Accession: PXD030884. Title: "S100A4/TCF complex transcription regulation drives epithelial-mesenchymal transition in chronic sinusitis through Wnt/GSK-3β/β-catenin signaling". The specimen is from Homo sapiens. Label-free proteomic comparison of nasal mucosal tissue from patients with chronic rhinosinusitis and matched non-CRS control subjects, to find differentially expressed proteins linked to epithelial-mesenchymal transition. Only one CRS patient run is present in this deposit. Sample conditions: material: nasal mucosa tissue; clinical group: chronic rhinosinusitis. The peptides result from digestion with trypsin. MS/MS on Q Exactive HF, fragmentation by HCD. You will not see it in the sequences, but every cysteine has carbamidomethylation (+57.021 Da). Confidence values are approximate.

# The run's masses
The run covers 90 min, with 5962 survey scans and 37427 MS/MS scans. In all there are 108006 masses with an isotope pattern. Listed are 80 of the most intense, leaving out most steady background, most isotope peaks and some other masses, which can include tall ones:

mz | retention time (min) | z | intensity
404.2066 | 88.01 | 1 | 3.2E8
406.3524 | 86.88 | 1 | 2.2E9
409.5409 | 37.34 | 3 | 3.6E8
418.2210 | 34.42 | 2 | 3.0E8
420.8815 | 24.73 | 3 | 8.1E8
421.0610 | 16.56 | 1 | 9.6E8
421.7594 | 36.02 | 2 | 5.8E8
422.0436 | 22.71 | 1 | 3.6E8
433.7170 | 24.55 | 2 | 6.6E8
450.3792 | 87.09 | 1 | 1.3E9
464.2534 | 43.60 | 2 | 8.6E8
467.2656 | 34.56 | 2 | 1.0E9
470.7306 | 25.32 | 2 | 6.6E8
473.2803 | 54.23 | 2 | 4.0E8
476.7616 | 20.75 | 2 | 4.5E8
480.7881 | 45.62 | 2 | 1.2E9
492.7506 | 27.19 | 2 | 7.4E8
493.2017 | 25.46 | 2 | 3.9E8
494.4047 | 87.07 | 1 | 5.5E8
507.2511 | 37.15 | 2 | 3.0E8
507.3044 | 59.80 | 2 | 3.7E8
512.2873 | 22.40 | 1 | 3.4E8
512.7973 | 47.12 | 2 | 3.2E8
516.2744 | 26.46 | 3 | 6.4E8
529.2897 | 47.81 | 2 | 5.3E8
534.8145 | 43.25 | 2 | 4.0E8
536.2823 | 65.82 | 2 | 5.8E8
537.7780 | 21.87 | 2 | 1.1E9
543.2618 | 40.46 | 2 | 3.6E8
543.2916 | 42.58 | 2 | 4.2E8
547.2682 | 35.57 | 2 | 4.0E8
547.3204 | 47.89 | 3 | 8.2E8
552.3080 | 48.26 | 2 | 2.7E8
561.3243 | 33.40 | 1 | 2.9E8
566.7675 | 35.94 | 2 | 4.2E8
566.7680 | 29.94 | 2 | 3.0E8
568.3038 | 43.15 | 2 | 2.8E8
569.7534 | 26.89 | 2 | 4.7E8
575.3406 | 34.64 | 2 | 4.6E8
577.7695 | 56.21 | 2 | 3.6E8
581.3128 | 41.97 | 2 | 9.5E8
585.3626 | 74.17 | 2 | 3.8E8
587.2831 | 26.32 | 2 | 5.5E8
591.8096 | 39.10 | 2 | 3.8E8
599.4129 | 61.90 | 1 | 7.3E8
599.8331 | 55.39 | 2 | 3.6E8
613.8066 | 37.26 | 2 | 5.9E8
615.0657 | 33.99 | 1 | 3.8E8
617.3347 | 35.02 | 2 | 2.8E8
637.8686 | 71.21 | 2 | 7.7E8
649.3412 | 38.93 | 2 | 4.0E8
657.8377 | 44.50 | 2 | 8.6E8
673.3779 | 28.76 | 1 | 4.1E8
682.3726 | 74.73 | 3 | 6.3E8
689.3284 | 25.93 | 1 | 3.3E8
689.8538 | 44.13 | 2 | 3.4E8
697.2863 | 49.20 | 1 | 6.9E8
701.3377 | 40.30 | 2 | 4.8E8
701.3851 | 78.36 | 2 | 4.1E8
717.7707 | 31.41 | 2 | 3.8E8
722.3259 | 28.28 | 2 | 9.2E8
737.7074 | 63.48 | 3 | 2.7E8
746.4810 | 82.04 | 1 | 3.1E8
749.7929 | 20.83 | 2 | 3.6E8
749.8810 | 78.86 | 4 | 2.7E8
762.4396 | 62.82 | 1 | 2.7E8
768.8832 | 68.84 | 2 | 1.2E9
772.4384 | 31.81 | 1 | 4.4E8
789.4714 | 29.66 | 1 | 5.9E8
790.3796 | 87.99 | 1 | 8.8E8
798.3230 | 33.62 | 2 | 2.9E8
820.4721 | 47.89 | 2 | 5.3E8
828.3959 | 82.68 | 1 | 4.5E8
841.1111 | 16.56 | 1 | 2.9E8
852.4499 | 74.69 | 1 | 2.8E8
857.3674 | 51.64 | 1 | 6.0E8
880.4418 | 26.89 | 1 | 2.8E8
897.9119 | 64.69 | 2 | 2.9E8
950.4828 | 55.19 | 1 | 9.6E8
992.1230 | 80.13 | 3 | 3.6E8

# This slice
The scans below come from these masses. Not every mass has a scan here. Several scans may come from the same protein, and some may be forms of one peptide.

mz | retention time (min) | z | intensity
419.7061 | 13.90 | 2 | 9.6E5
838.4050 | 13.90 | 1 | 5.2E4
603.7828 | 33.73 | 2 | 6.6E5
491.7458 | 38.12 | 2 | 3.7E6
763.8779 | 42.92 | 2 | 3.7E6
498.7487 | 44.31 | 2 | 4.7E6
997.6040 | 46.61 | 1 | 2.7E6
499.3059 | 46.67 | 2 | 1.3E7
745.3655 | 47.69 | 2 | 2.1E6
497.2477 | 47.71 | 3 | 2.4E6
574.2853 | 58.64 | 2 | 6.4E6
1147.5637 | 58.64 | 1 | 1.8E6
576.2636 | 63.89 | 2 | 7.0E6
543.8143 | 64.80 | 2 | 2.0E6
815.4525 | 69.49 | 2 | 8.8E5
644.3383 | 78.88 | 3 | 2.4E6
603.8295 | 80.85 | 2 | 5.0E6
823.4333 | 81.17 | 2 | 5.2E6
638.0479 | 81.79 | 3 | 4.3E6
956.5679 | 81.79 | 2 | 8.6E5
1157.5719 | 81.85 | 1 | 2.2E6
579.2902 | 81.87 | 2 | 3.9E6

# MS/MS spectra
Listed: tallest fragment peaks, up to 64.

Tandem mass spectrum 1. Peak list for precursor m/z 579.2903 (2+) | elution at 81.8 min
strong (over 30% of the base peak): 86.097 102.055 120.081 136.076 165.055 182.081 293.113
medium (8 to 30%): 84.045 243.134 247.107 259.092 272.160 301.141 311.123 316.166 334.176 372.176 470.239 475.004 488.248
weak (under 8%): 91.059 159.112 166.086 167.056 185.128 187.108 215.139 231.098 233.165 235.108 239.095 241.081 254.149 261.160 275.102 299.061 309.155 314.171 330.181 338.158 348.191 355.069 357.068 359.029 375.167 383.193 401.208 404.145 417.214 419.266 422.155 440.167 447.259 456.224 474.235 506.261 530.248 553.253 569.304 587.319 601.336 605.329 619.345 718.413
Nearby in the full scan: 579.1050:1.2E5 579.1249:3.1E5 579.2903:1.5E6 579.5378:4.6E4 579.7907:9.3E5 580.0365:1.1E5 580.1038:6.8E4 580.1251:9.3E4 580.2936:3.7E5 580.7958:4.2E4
Leading candidate: VSFLSALEEY - 99%
Protein: Apolipoprotein A-I (APOA1, P02647)
Annotated peaks: 84.045 [immonium E-H2O], 86.097 [immonium L/I], 102.055 [immonium E], 120.081 [immonium F], 136.076 [immonium Y], 159.112 [a2], 182.081 [y1], 185.128 [int AL], 187.108 [b2], 215.139 [int LE-CO], 231.098 [int EE-CO], 233.165 [int FL-CO], 235.108 [int SF], 241.081 [int EE-H2O], 243.134 [int LE], 254.149 [int LSA-H2O], 259.092 [int EE], 261.160 [int FL], 272.160 [int LSA], 293.113 [y2-H2O], 311.123 [y2], 314.171 [int ALE], 316.166 [b3-H2O], 330.181 [int SFL-H2O], 334.176 [b3], 348.191 [int SFL], 372.176 [int LEE], 419.266 [a4], 422.155 [y3-H2O], 440.167 [y3], 447.259 [b4], 553.253 [y4], 587.319 [b6-H2O], 605.329 [b6], 718.413 [b7]

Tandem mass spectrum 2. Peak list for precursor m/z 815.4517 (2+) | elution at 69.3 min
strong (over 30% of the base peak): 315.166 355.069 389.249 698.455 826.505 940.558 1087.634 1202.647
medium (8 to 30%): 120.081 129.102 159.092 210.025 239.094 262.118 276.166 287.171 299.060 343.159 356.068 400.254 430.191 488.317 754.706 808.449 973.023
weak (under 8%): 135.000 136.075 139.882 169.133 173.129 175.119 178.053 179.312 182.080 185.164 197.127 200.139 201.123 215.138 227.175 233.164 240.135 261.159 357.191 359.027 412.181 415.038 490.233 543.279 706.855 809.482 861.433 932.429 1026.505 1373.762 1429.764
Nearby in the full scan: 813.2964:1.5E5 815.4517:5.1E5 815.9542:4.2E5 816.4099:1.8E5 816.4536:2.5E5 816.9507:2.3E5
Leading candidate: LSGGIDFNQPLVITR - 99%
Protein: PDZ and LIM domain protein 3 (PDLIM3, Q53GG5)
Annotated peaks: 120.081 [immonium F], 173.129 [a2], 175.119 [y1], 197.127 [int IT-H2O], 201.123 [b2], 215.138 [int IT], 240.135 [b3-H2O], 262.118 [int FN], 276.166 [y2], 287.171 [a4], 315.166 [b4], 343.159 [int GGID], 389.249 [y3], 488.317 [y4], 543.279 [b6], 698.455 [y6], 809.482 [y7-NH3], 826.505 [y7], 940.558 [y8], 1087.634 [y9], 1202.647 [y10], 1429.764 [y13]

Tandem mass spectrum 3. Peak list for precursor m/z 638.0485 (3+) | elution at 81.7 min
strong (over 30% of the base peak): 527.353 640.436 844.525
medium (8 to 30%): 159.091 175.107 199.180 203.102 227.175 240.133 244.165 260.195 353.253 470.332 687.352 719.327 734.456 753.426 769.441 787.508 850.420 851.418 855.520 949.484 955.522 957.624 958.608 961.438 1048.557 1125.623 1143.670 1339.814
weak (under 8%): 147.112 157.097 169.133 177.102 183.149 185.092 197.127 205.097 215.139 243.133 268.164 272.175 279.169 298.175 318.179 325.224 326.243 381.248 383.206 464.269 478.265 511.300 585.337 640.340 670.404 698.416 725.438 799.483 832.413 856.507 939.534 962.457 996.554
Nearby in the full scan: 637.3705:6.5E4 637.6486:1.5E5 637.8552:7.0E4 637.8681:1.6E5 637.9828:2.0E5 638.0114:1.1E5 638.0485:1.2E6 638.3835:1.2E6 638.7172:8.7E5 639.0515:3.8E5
Leading candidate: TTIEKPVWLGFLGPIIK - 99%
Protein: Ceruloplasmin (CP, P00450)
Annotated peaks: 147.112 [y1], 159.091 [immonium W], 169.133 [int PV-CO], 175.107 [a2], 177.102 [int GF-CO], 185.092 [b2-H2O], 197.127 [int PV], 199.180 [int II-CO], 203.102 [b2], 205.097 [int GF], 215.139 [int TI], 227.175 [int II], 243.133 [int IE], 260.195 [y2], 268.164 [int LGP], 298.175 [b3-H2O], 318.179 [int LGF], 325.224 [int KPV], 381.248 [int LGPI], 383.206 [int PVW], 470.332 [y4], 478.265 [b8²⁺], 511.300 [int KPVW], 527.353 [y5], 640.436 [y6], 670.404 [y12²⁺], 734.456 [y13²⁺], 769.441 [b7], 787.508 [y7], 844.525 [y8], 855.520 [y15²⁺], 955.522 [b8], 1125.623 [b10], 1339.814 [y12]

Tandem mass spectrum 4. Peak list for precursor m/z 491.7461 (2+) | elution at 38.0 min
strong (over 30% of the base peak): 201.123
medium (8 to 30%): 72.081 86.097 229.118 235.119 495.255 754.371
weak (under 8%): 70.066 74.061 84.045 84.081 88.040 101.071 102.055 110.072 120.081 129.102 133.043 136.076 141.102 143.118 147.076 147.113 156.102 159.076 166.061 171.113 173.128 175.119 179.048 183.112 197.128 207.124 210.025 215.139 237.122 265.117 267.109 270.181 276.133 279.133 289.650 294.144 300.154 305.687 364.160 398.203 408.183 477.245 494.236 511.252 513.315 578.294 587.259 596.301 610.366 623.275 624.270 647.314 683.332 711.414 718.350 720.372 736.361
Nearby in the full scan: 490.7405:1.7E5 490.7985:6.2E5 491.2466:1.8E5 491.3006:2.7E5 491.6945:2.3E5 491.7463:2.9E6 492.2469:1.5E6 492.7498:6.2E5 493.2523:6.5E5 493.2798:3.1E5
Leading candidate: DIASTPHEL - 99%
Protein: Collagen alpha-2(VI) chain (COL6A2, P12110)
Annotated peaks: 70.066 [immonium P], 74.061 [immonium T], 84.045 [immonium E-H2O], 86.097 [immonium L/I], 88.040 [a1], 102.055 [immonium E], 110.072 [immonium H], 159.076 [int AS], 201.123 [a2], 207.124 [int PH-CO], 229.118 [b2], 235.119 [int PH], 267.109 [int HE], 289.650 [y5-H2O²⁺], 300.154 [b3], 364.160 [int PHE], 398.203 [y3], 477.245 [y4-H2O], 495.255 [y4], 578.294 [y5-H2O], 596.301 [y5], 683.332 [y6], 736.361 [y7-H2O], 754.371 [y7]

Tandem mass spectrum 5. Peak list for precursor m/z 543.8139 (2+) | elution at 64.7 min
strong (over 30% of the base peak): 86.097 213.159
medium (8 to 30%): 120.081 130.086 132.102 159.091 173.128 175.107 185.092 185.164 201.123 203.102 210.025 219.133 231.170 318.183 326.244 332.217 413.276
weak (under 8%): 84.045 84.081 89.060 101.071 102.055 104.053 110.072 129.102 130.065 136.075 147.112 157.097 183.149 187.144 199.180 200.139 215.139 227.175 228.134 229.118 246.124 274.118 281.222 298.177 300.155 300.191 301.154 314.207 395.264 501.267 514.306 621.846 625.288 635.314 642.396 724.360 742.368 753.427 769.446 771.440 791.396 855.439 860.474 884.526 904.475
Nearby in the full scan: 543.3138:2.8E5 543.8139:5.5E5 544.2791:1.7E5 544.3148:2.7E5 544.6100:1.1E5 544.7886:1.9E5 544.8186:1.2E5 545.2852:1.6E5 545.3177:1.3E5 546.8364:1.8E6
Against scan 3, the neutral mass is about 825.51 Da lighter. The peaks in common include scan 3's b2 and b7. Shifted by that mass: scan 3's y12 to 514.306 (y4 here).
Leading candidate: TTIEKPVWL - 99%
Protein: Ceruloplasmin (CP, P00450)
Annotated peaks: 84.045 [immonium E-H2O], 84.081 [immonium K-NH3], 86.097 [immonium L/I], 102.055 [immonium E], 132.102 [y1], 159.091 [immonium W], 175.107 [a2], 185.092 [b2-H2O], 203.102 [b2], 298.177 [b3-H2O], 318.183 [y2], 514.306 [y4], 642.396 [y5], 753.427 [y6-H2O], 769.446 [b7], 771.440 [y6], 884.526 [y7]

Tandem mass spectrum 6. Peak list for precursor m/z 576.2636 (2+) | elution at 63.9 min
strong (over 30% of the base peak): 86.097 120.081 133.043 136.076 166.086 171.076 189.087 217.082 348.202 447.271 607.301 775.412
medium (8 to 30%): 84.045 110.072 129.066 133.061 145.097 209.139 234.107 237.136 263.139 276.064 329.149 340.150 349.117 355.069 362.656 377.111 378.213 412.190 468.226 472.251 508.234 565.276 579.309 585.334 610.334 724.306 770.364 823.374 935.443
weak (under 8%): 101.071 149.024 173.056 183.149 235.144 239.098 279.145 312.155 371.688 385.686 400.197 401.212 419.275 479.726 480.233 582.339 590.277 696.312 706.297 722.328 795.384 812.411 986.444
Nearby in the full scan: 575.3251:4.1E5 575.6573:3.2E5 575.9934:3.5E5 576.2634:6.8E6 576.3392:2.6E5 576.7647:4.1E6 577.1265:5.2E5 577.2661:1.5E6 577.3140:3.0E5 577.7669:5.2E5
Leading candidate: TDCPIHVYF - 98%
Protein: Collagen alpha-2(VI) chain (COL6A2, P12110)
Annotated peaks: 86.097 [immonium L/I], 110.072 [immonium H], 120.081 [immonium F], 133.043 [immonium C(cam)], 136.076 [immonium Y], 166.086 [y1], 189.087 [a2], 209.139 [int HV-CO], 217.082 [b2], 235.144 [int VY-CO], 237.136 [int HV], 263.139 [int VY], 276.064 [int DC], 329.149 [y2], 348.202 [int PIH], 349.117 [a3], 362.656 [b6²⁺], 377.111 [b3], 400.197 [int HVY], 412.190 [b7²⁺], 447.271 [int PIHV], 468.226 [y7²⁺], 508.234 [int CPIH], 565.276 [y4], 610.334 [int PIHVY], 696.312 [a6], 706.297 [b6-H2O], 724.306 [b6], 775.412 [y6], 795.384 [a7], 823.374 [b7], 935.443 [y7], 986.444 [b8]

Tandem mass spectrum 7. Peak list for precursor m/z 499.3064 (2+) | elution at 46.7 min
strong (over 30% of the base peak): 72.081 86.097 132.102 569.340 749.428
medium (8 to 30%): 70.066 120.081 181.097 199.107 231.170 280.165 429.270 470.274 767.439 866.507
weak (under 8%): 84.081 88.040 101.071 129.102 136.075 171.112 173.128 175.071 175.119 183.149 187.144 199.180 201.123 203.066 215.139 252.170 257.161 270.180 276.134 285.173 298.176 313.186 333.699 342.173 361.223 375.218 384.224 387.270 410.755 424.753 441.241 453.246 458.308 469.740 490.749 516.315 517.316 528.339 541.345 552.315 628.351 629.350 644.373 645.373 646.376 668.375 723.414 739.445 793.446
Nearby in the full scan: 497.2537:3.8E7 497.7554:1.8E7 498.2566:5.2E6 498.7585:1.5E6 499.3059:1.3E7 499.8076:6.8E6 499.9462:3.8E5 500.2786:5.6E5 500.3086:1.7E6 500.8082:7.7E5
Leading candidate: KQNVVPTVL - 99%
Protein: Collagen alpha-2(VI) chain (COL6A2, P12110)
Annotated peaks: 70.066 [immonium P], 72.081 [immonium V], 84.081 [immonium K-NH3], 86.097 [immonium L/I], 101.071 [immonium Q], 132.102 [y1], 171.112 [int PT-CO], 173.128 [int TV-CO], 181.097 [int PT-H2O], 199.107 [int PT], 201.123 [int TV], 231.170 [y2], 257.161 [b2], 280.165 [int VPT-H2O], 285.173 [b5²⁺], 298.176 [int VPT], 313.186 [int NVV], 333.699 [b6²⁺], 375.218 [b7-H2O²⁺], 384.224 [b7²⁺], 424.753 [b8-H2O²⁺], 429.270 [y4], 453.246 [b4-NH3], 470.274 [b4], 528.339 [y5], 541.345 [a5], 552.315 [b5-NH3], 569.340 [b5], 739.445 [a7], 749.428 [b7-H2O], 767.439 [b7], 866.507 [b8]

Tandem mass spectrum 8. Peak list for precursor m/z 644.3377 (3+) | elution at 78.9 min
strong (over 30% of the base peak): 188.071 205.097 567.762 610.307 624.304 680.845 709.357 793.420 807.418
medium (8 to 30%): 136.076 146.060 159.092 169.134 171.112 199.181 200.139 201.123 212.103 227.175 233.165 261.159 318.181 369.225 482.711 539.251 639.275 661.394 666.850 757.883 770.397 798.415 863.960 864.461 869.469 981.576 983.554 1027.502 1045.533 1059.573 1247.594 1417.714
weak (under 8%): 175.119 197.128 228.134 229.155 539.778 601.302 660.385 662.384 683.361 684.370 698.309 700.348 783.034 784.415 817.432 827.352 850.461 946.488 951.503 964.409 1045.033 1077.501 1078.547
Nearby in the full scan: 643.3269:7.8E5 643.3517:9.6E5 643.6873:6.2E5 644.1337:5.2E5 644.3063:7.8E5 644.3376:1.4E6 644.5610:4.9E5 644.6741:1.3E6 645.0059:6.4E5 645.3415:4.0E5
Leading candidate: ERGPEEEHLGILGPVIW - 99%
Protein: Ceruloplasmin (CP, P00450)
Annotated peaks: 159.092 [immonium W], 169.134 [int PV-CO], 171.112 [int LG], 197.128 [int PV], 199.181 [int IL-CO], 205.097 [y1], 212.103 [b4-NH3²⁺], 227.175 [int IL], 318.181 [y2], 482.711 [b8²⁺], 539.251 [b9²⁺], 567.762 [b10²⁺], 624.304 [b11²⁺], 680.845 [b12²⁺], 698.309 [b6], 700.348 [b13-H2O²⁺], 709.357 [b13²⁺], 757.883 [b14²⁺], 798.415 [b15-H2O²⁺], 807.418 [b15²⁺], 827.352 [b7], 863.960 [b16²⁺], 864.461 [b16²⁺+i], 964.409 [b8], 1077.501 [b9], 1247.594 [b11], 1417.714 [b13]

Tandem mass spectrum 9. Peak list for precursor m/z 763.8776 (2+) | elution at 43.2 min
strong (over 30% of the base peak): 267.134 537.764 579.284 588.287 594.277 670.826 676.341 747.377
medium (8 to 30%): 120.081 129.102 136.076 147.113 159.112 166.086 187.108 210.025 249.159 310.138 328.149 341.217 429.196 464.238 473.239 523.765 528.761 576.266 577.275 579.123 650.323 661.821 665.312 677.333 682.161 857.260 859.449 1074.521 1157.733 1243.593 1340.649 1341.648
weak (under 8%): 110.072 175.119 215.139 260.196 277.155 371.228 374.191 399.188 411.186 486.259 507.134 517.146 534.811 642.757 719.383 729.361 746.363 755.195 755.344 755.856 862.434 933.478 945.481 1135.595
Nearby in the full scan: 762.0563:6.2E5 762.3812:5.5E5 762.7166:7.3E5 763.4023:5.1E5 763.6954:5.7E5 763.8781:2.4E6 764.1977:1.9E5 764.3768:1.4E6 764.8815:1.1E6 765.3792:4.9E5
Leading candidate: SVPPSASHVAPTETF - 80%
Protein: Ceruloplasmin (CP, P00450), if the peptide is right
Annotated peaks: 110.072 [immonium H], 120.081 [immonium F], 159.112 [a2], 166.086 [y1], 187.108 [b2], 267.134 [y2], 310.138 [int PTE-H2O], 328.149 [int PTE], 399.188 [int APTE], 429.196 [int PTET], 576.266 [y5-H2O], 577.275 [int PPSASH], 579.284 [int PSASHV], 594.277 [y5], 661.821 [y13-H2O²⁺], 665.312 [y6], 670.826 [y13²⁺], 862.434 [b9], 933.478 [b10], 1243.593 [y12], 1340.649 [y13], 1341.648 [y13+i]

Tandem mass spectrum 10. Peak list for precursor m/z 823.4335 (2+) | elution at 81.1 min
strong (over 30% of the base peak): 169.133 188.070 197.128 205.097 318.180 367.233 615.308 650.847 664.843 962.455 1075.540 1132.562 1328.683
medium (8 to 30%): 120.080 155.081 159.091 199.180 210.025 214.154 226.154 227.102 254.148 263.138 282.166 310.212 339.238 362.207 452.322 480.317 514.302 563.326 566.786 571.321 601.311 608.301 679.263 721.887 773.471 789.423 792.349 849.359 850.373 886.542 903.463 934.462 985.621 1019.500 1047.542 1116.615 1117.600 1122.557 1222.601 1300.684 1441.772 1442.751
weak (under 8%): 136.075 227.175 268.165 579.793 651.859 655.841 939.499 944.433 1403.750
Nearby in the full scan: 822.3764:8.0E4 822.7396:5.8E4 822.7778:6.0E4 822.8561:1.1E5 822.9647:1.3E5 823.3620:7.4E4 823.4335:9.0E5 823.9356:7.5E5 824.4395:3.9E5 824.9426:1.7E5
Relative to scan 8, this peptide measures about 285.14 Da lighter. Recurring here: scan 8's y1 and y2. Shifted by that mass, divided by the ion's charge: that scan's b8 to 679.263 (b6 here), b9 to 792.349 (b7 here), b11 to 962.455 (b9 here), b13 to 1132.562 (b11 here), b13²⁺ to 566.786 (b11²⁺ here).
Leading candidate: GPEEEHLGILGPVIW - 99%
Protein: Ceruloplasmin (CP, P00450)
Annotated peaks: 155.081 [b2], 159.091 [immonium W], 169.133 [int PV-CO], 197.128 [int PV], 199.180 [int IL-CO], 205.097 [y1], 227.102 [int PE], 227.175 [int IL], 254.148 [int GPV], 268.165 [int LGP], 310.212 [int PVI], 318.180 [y2], 367.233 [int LGPV], 514.302 [y4], 566.786 [b11²⁺], 571.321 [y5], 615.308 [b12²⁺], 655.841 [b13-H2O²⁺], 664.843 [b13²⁺], 679.263 [b6], 792.349 [b7], 849.359 [b8], 934.462 [a9], 944.433 [b9-H2O], 962.455 [b9], 1047.542 [a10], 1075.540 [b10], 1132.562 [b11], 1300.684 [a13], 1328.683 [b13], 1441.772 [b14]

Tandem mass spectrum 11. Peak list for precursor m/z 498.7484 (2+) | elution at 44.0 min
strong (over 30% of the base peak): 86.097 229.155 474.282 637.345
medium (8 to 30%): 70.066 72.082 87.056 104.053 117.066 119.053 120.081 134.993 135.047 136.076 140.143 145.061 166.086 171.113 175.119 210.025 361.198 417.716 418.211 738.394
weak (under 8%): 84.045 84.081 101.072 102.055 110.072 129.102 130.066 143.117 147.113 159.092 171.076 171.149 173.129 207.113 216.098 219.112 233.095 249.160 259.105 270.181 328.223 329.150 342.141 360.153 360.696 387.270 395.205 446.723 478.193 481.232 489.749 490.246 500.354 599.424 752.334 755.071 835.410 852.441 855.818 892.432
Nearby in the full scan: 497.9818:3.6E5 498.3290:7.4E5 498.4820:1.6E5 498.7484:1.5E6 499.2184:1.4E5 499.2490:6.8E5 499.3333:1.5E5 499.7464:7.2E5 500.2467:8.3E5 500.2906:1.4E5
Leading candidate: SGNTYLWR - 99%
Protein: Ceruloplasmin (CP, P00450)
Annotated peaks: 86.097 [immonium L/I], 87.056 [immonium N], 117.066 [a2], 136.076 [immonium Y], 145.061 [b2], 159.092 [immonium W], 175.119 [y1], 216.098 [int NT], 259.105 [b3], 342.141 [b4-H2O], 360.153 [b4], 360.696 [y5-H2O²⁺], 361.198 [y2], 417.716 [y6-H2O²⁺], 418.211 [y6-NH3²⁺], 446.723 [y7-NH3²⁺], 474.282 [y3], 637.345 [y4], 738.394 [y5], 835.410 [y6-NH3], 852.441 [y6], 892.432 [y7-NH3]

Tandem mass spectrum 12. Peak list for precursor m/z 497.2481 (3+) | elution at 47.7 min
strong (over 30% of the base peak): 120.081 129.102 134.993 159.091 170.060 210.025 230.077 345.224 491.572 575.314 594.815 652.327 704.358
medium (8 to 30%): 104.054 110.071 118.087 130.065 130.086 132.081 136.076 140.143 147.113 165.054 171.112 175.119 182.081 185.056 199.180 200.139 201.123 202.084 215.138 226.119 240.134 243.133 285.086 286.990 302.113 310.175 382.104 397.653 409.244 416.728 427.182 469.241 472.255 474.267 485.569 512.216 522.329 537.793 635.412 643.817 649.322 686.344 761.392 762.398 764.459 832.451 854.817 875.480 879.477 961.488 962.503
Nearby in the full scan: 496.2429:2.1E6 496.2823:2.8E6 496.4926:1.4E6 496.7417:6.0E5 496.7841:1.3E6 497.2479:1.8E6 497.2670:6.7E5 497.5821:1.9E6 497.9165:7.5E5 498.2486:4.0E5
Leading candidate: WDNLEKETEGLR - 99%
Protein: Apolipoprotein A-I (APOA1, P02647)
Annotated peaks: 159.091 [immonium W], 175.119 [y1], 302.113 [b2], 345.224 [y3], 416.728 [y7²⁺], 474.267 [y4], 491.572 [precursor-NH3³⁺], 512.216 [b4-NH3], 537.793 [y9²⁺], 575.314 [y5], 594.815 [y10²⁺], 643.817 [y11-NH3²⁺], 652.327 [y11²⁺], 686.344 [y6-H2O], 704.358 [y6], 832.451 [y7], 961.488 [y8]

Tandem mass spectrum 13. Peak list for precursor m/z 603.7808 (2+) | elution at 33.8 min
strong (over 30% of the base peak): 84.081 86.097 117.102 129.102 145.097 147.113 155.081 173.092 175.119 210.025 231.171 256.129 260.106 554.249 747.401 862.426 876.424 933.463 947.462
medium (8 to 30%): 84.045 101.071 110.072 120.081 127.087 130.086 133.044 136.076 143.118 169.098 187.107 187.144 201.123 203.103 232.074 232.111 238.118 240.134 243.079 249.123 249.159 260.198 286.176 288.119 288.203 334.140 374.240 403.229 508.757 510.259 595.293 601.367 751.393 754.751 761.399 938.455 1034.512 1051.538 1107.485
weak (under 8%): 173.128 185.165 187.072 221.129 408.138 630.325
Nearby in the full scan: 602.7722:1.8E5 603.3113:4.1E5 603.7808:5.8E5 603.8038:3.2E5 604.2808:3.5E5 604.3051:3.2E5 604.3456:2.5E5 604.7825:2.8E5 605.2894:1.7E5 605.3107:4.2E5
Leading candidate: VCADCNLNLK - 90%
Protein: PDZ and LIM domain protein 3 (PDLIM3, Q53GG5)
Annotated peaks: 84.081 [immonium K-NH3], 86.097 [immonium L/I], 129.102 [y1-H2O], 130.086 [y1-NH3], 133.044 [immonium C(cam)], 147.113 [y1], 232.111 [a2], 260.106 [b2], 260.198 [y2], 374.240 [y3], 554.249 [y9²⁺], 601.367 [y5], 761.399 [y6], 876.424 [y7], 947.462 [y8], 1107.485 [y9]

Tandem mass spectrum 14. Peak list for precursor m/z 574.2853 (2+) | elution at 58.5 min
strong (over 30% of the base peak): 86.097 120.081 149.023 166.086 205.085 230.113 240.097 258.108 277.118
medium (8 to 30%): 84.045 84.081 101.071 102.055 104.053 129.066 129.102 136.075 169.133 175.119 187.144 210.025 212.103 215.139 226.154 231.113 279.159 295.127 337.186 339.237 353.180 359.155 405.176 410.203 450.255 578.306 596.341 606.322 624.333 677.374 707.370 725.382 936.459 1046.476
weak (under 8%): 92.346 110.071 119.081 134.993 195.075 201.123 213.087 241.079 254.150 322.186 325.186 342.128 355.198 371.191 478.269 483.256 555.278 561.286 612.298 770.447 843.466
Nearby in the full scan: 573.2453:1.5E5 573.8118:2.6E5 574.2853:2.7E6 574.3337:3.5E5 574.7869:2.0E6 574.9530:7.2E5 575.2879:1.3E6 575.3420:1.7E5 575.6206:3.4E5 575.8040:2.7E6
Leading candidate: EQLGPVTQEF - 99%
Protein: Apolipoprotein A-I (APOA1, P02647)
Annotated peaks: 84.045 [immonium E-H2O], 86.097 [immonium L/I], 101.071 [immonium Q], 102.055 [a1], 120.081 [immonium F], 166.086 [y1], 201.123 [int VT], 230.113 [a2], 240.097 [b2-H2O], 241.079 [b2-NH3], 254.150 [int GPV], 258.108 [b2], 277.118 [y2-H2O], 295.127 [y2], 353.180 [b3-H2O], 355.198 [int GPVT], 359.155 [int TQE], 371.191 [b3], 405.176 [y3-H2O], 410.203 [b4-H2O], 555.278 [int PVTQE], 596.341 [a6], 606.322 [b6-H2O], 624.333 [b6], 707.370 [b7-H2O], 725.382 [b7]

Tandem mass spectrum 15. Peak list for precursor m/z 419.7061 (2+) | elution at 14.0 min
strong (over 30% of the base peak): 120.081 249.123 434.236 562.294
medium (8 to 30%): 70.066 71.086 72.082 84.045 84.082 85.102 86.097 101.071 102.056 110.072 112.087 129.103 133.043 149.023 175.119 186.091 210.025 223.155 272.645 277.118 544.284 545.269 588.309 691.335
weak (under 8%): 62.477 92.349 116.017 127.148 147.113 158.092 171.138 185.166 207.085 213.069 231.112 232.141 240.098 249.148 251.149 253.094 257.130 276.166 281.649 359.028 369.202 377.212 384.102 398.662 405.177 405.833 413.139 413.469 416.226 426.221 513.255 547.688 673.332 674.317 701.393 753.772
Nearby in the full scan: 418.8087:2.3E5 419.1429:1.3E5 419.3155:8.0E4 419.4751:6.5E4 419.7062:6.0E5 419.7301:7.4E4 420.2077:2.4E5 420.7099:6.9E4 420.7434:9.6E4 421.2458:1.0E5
Leading candidate: FEQGTTR - 99%
Protein: Ceruloplasmin (CP, P00450)
Annotated peaks: 84.045 [immonium E-H2O], 101.071 [immonium Q], 102.056 [immonium E], 112.087 [immonium R-NH3], 120.081 [immonium F], 158.092 [y1-NH3], 175.119 [y1], 249.123 [a2], 272.645 [y5-H2O²⁺], 276.166 [y2], 277.118 [b2], 281.649 [y5²⁺], 377.212 [y3], 405.177 [b3], 416.226 [y4-H2O], 434.236 [y4], 544.284 [y5-H2O], 545.269 [y5-NH3], 562.294 [y5], 673.332 [y6-H2O], 674.317 [y6-NH3], 691.335 [y6]

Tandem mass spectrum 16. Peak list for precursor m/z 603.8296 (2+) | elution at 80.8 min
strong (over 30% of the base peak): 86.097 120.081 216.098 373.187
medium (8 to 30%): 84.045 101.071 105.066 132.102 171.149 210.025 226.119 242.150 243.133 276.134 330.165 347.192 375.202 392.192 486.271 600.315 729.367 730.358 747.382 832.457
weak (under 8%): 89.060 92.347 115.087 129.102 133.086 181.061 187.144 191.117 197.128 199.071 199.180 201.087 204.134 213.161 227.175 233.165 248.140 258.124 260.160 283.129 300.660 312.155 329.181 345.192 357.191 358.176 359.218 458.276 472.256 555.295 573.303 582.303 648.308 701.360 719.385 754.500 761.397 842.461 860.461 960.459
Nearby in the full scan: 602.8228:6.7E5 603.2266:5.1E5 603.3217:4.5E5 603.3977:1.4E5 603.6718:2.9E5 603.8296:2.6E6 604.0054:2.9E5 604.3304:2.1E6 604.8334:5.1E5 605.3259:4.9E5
Leading candidate: QFVPQFISQL - 99%
Protein: Collagen alpha-2(VI) chain (COL6A2, P12110)
Annotated peaks: 84.045 [immonium Q-NH3], 86.097 [immonium L/I], 101.071 [a1], 120.081 [immonium F], 132.102 [y1], 197.128 [int VP], 216.098 [int SQ], 226.119 [int PQ], 242.150 [y2-H2O], 243.133 [y2-NH3], 248.140 [a2], 258.124 [b2-H2O], 260.160 [y2], 276.134 [b2], 329.181 [y3-H2O], 330.165 [y3-NH3], 347.192 [y3], 357.191 [b3-H2O], 358.176 [b3-NH3], 373.187 [int PQF], 375.202 [b3], 472.256 [b4], 486.271 [int PQFI], 573.303 [int PQFIS], 582.303 [b5-H2O], 600.315 [b5], 701.360 [int PQFISQ], 719.385 [a6], 729.367 [b6-H2O], 730.358 [b6-NH3], 747.382 [b6], 832.457 [y7], 842.461 [b7-H2O], 860.461 [b7]

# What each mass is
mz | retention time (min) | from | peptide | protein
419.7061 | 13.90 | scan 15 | FEQGTTR | CP
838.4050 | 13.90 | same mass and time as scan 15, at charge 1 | FEQGTTR | CP
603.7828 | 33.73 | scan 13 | VCADCNLNLK | PDLIM3
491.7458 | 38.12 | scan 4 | DIASTPHEL | COL6A2
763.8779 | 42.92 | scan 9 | SVPPSASHVAPTETF (uncertain) | CP, if the peptide is right
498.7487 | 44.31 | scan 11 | SGNTYLWR | CP
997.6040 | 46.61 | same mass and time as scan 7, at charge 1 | KQNVVPTVL | COL6A2
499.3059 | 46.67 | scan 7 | KQNVVPTVL | COL6A2
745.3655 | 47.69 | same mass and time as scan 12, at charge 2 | WDNLEKETEGLR | APOA1
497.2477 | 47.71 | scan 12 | WDNLEKETEGLR | APOA1
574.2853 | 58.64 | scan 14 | EQLGPVTQEF | APOA1
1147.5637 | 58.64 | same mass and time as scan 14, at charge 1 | EQLGPVTQEF | APOA1
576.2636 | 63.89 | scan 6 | TDCPIHVYF | COL6A2
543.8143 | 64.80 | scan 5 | TTIEKPVWL | CP
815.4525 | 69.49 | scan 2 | LSGGIDFNQPLVITR | PDLIM3
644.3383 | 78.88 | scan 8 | ERGPEEEHLGILGPVIW | CP
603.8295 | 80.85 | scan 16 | QFVPQFISQL | COL6A2
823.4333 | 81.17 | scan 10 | GPEEEHLGILGPVIW | CP
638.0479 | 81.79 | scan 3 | TTIEKPVWLGFLGPIIK | CP
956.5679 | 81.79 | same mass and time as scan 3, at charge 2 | TTIEKPVWLGFLGPIIK | CP
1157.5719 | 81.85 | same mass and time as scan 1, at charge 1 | VSFLSALEEY | APOA1
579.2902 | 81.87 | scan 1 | VSFLSALEEY | APOA1

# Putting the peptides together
- Scans 1, 12 and 14: 3 peptides of Apolipoprotein A-I (APOA1, P02647). These scans cover residues 86-107 and 251-260 of its 267 residues.
- Scans 2 and 13: 2 peptides of PDZ and LIM domain protein 3 (PDLIM3, Q53GG5). These scans cover residues 17-31 and 319-328 of its 364 residues.
- Scans 3, 5, 8, 10, 11 and 15: 6 peptides of Ceruloplasmin (CP, P00450). These scans cover residues 82-98, 409-415, 438-454 and 661-668 of its 1065 residues. Scan 9 may belong here too.
- Scans 4, 6, 7 and 16: 4 peptides of Collagen alpha-2(VI) chain (COL6A2, P12110). These scans cover residues 41-49, 72-81, 203-211 and 966-974 of its 1019 residues.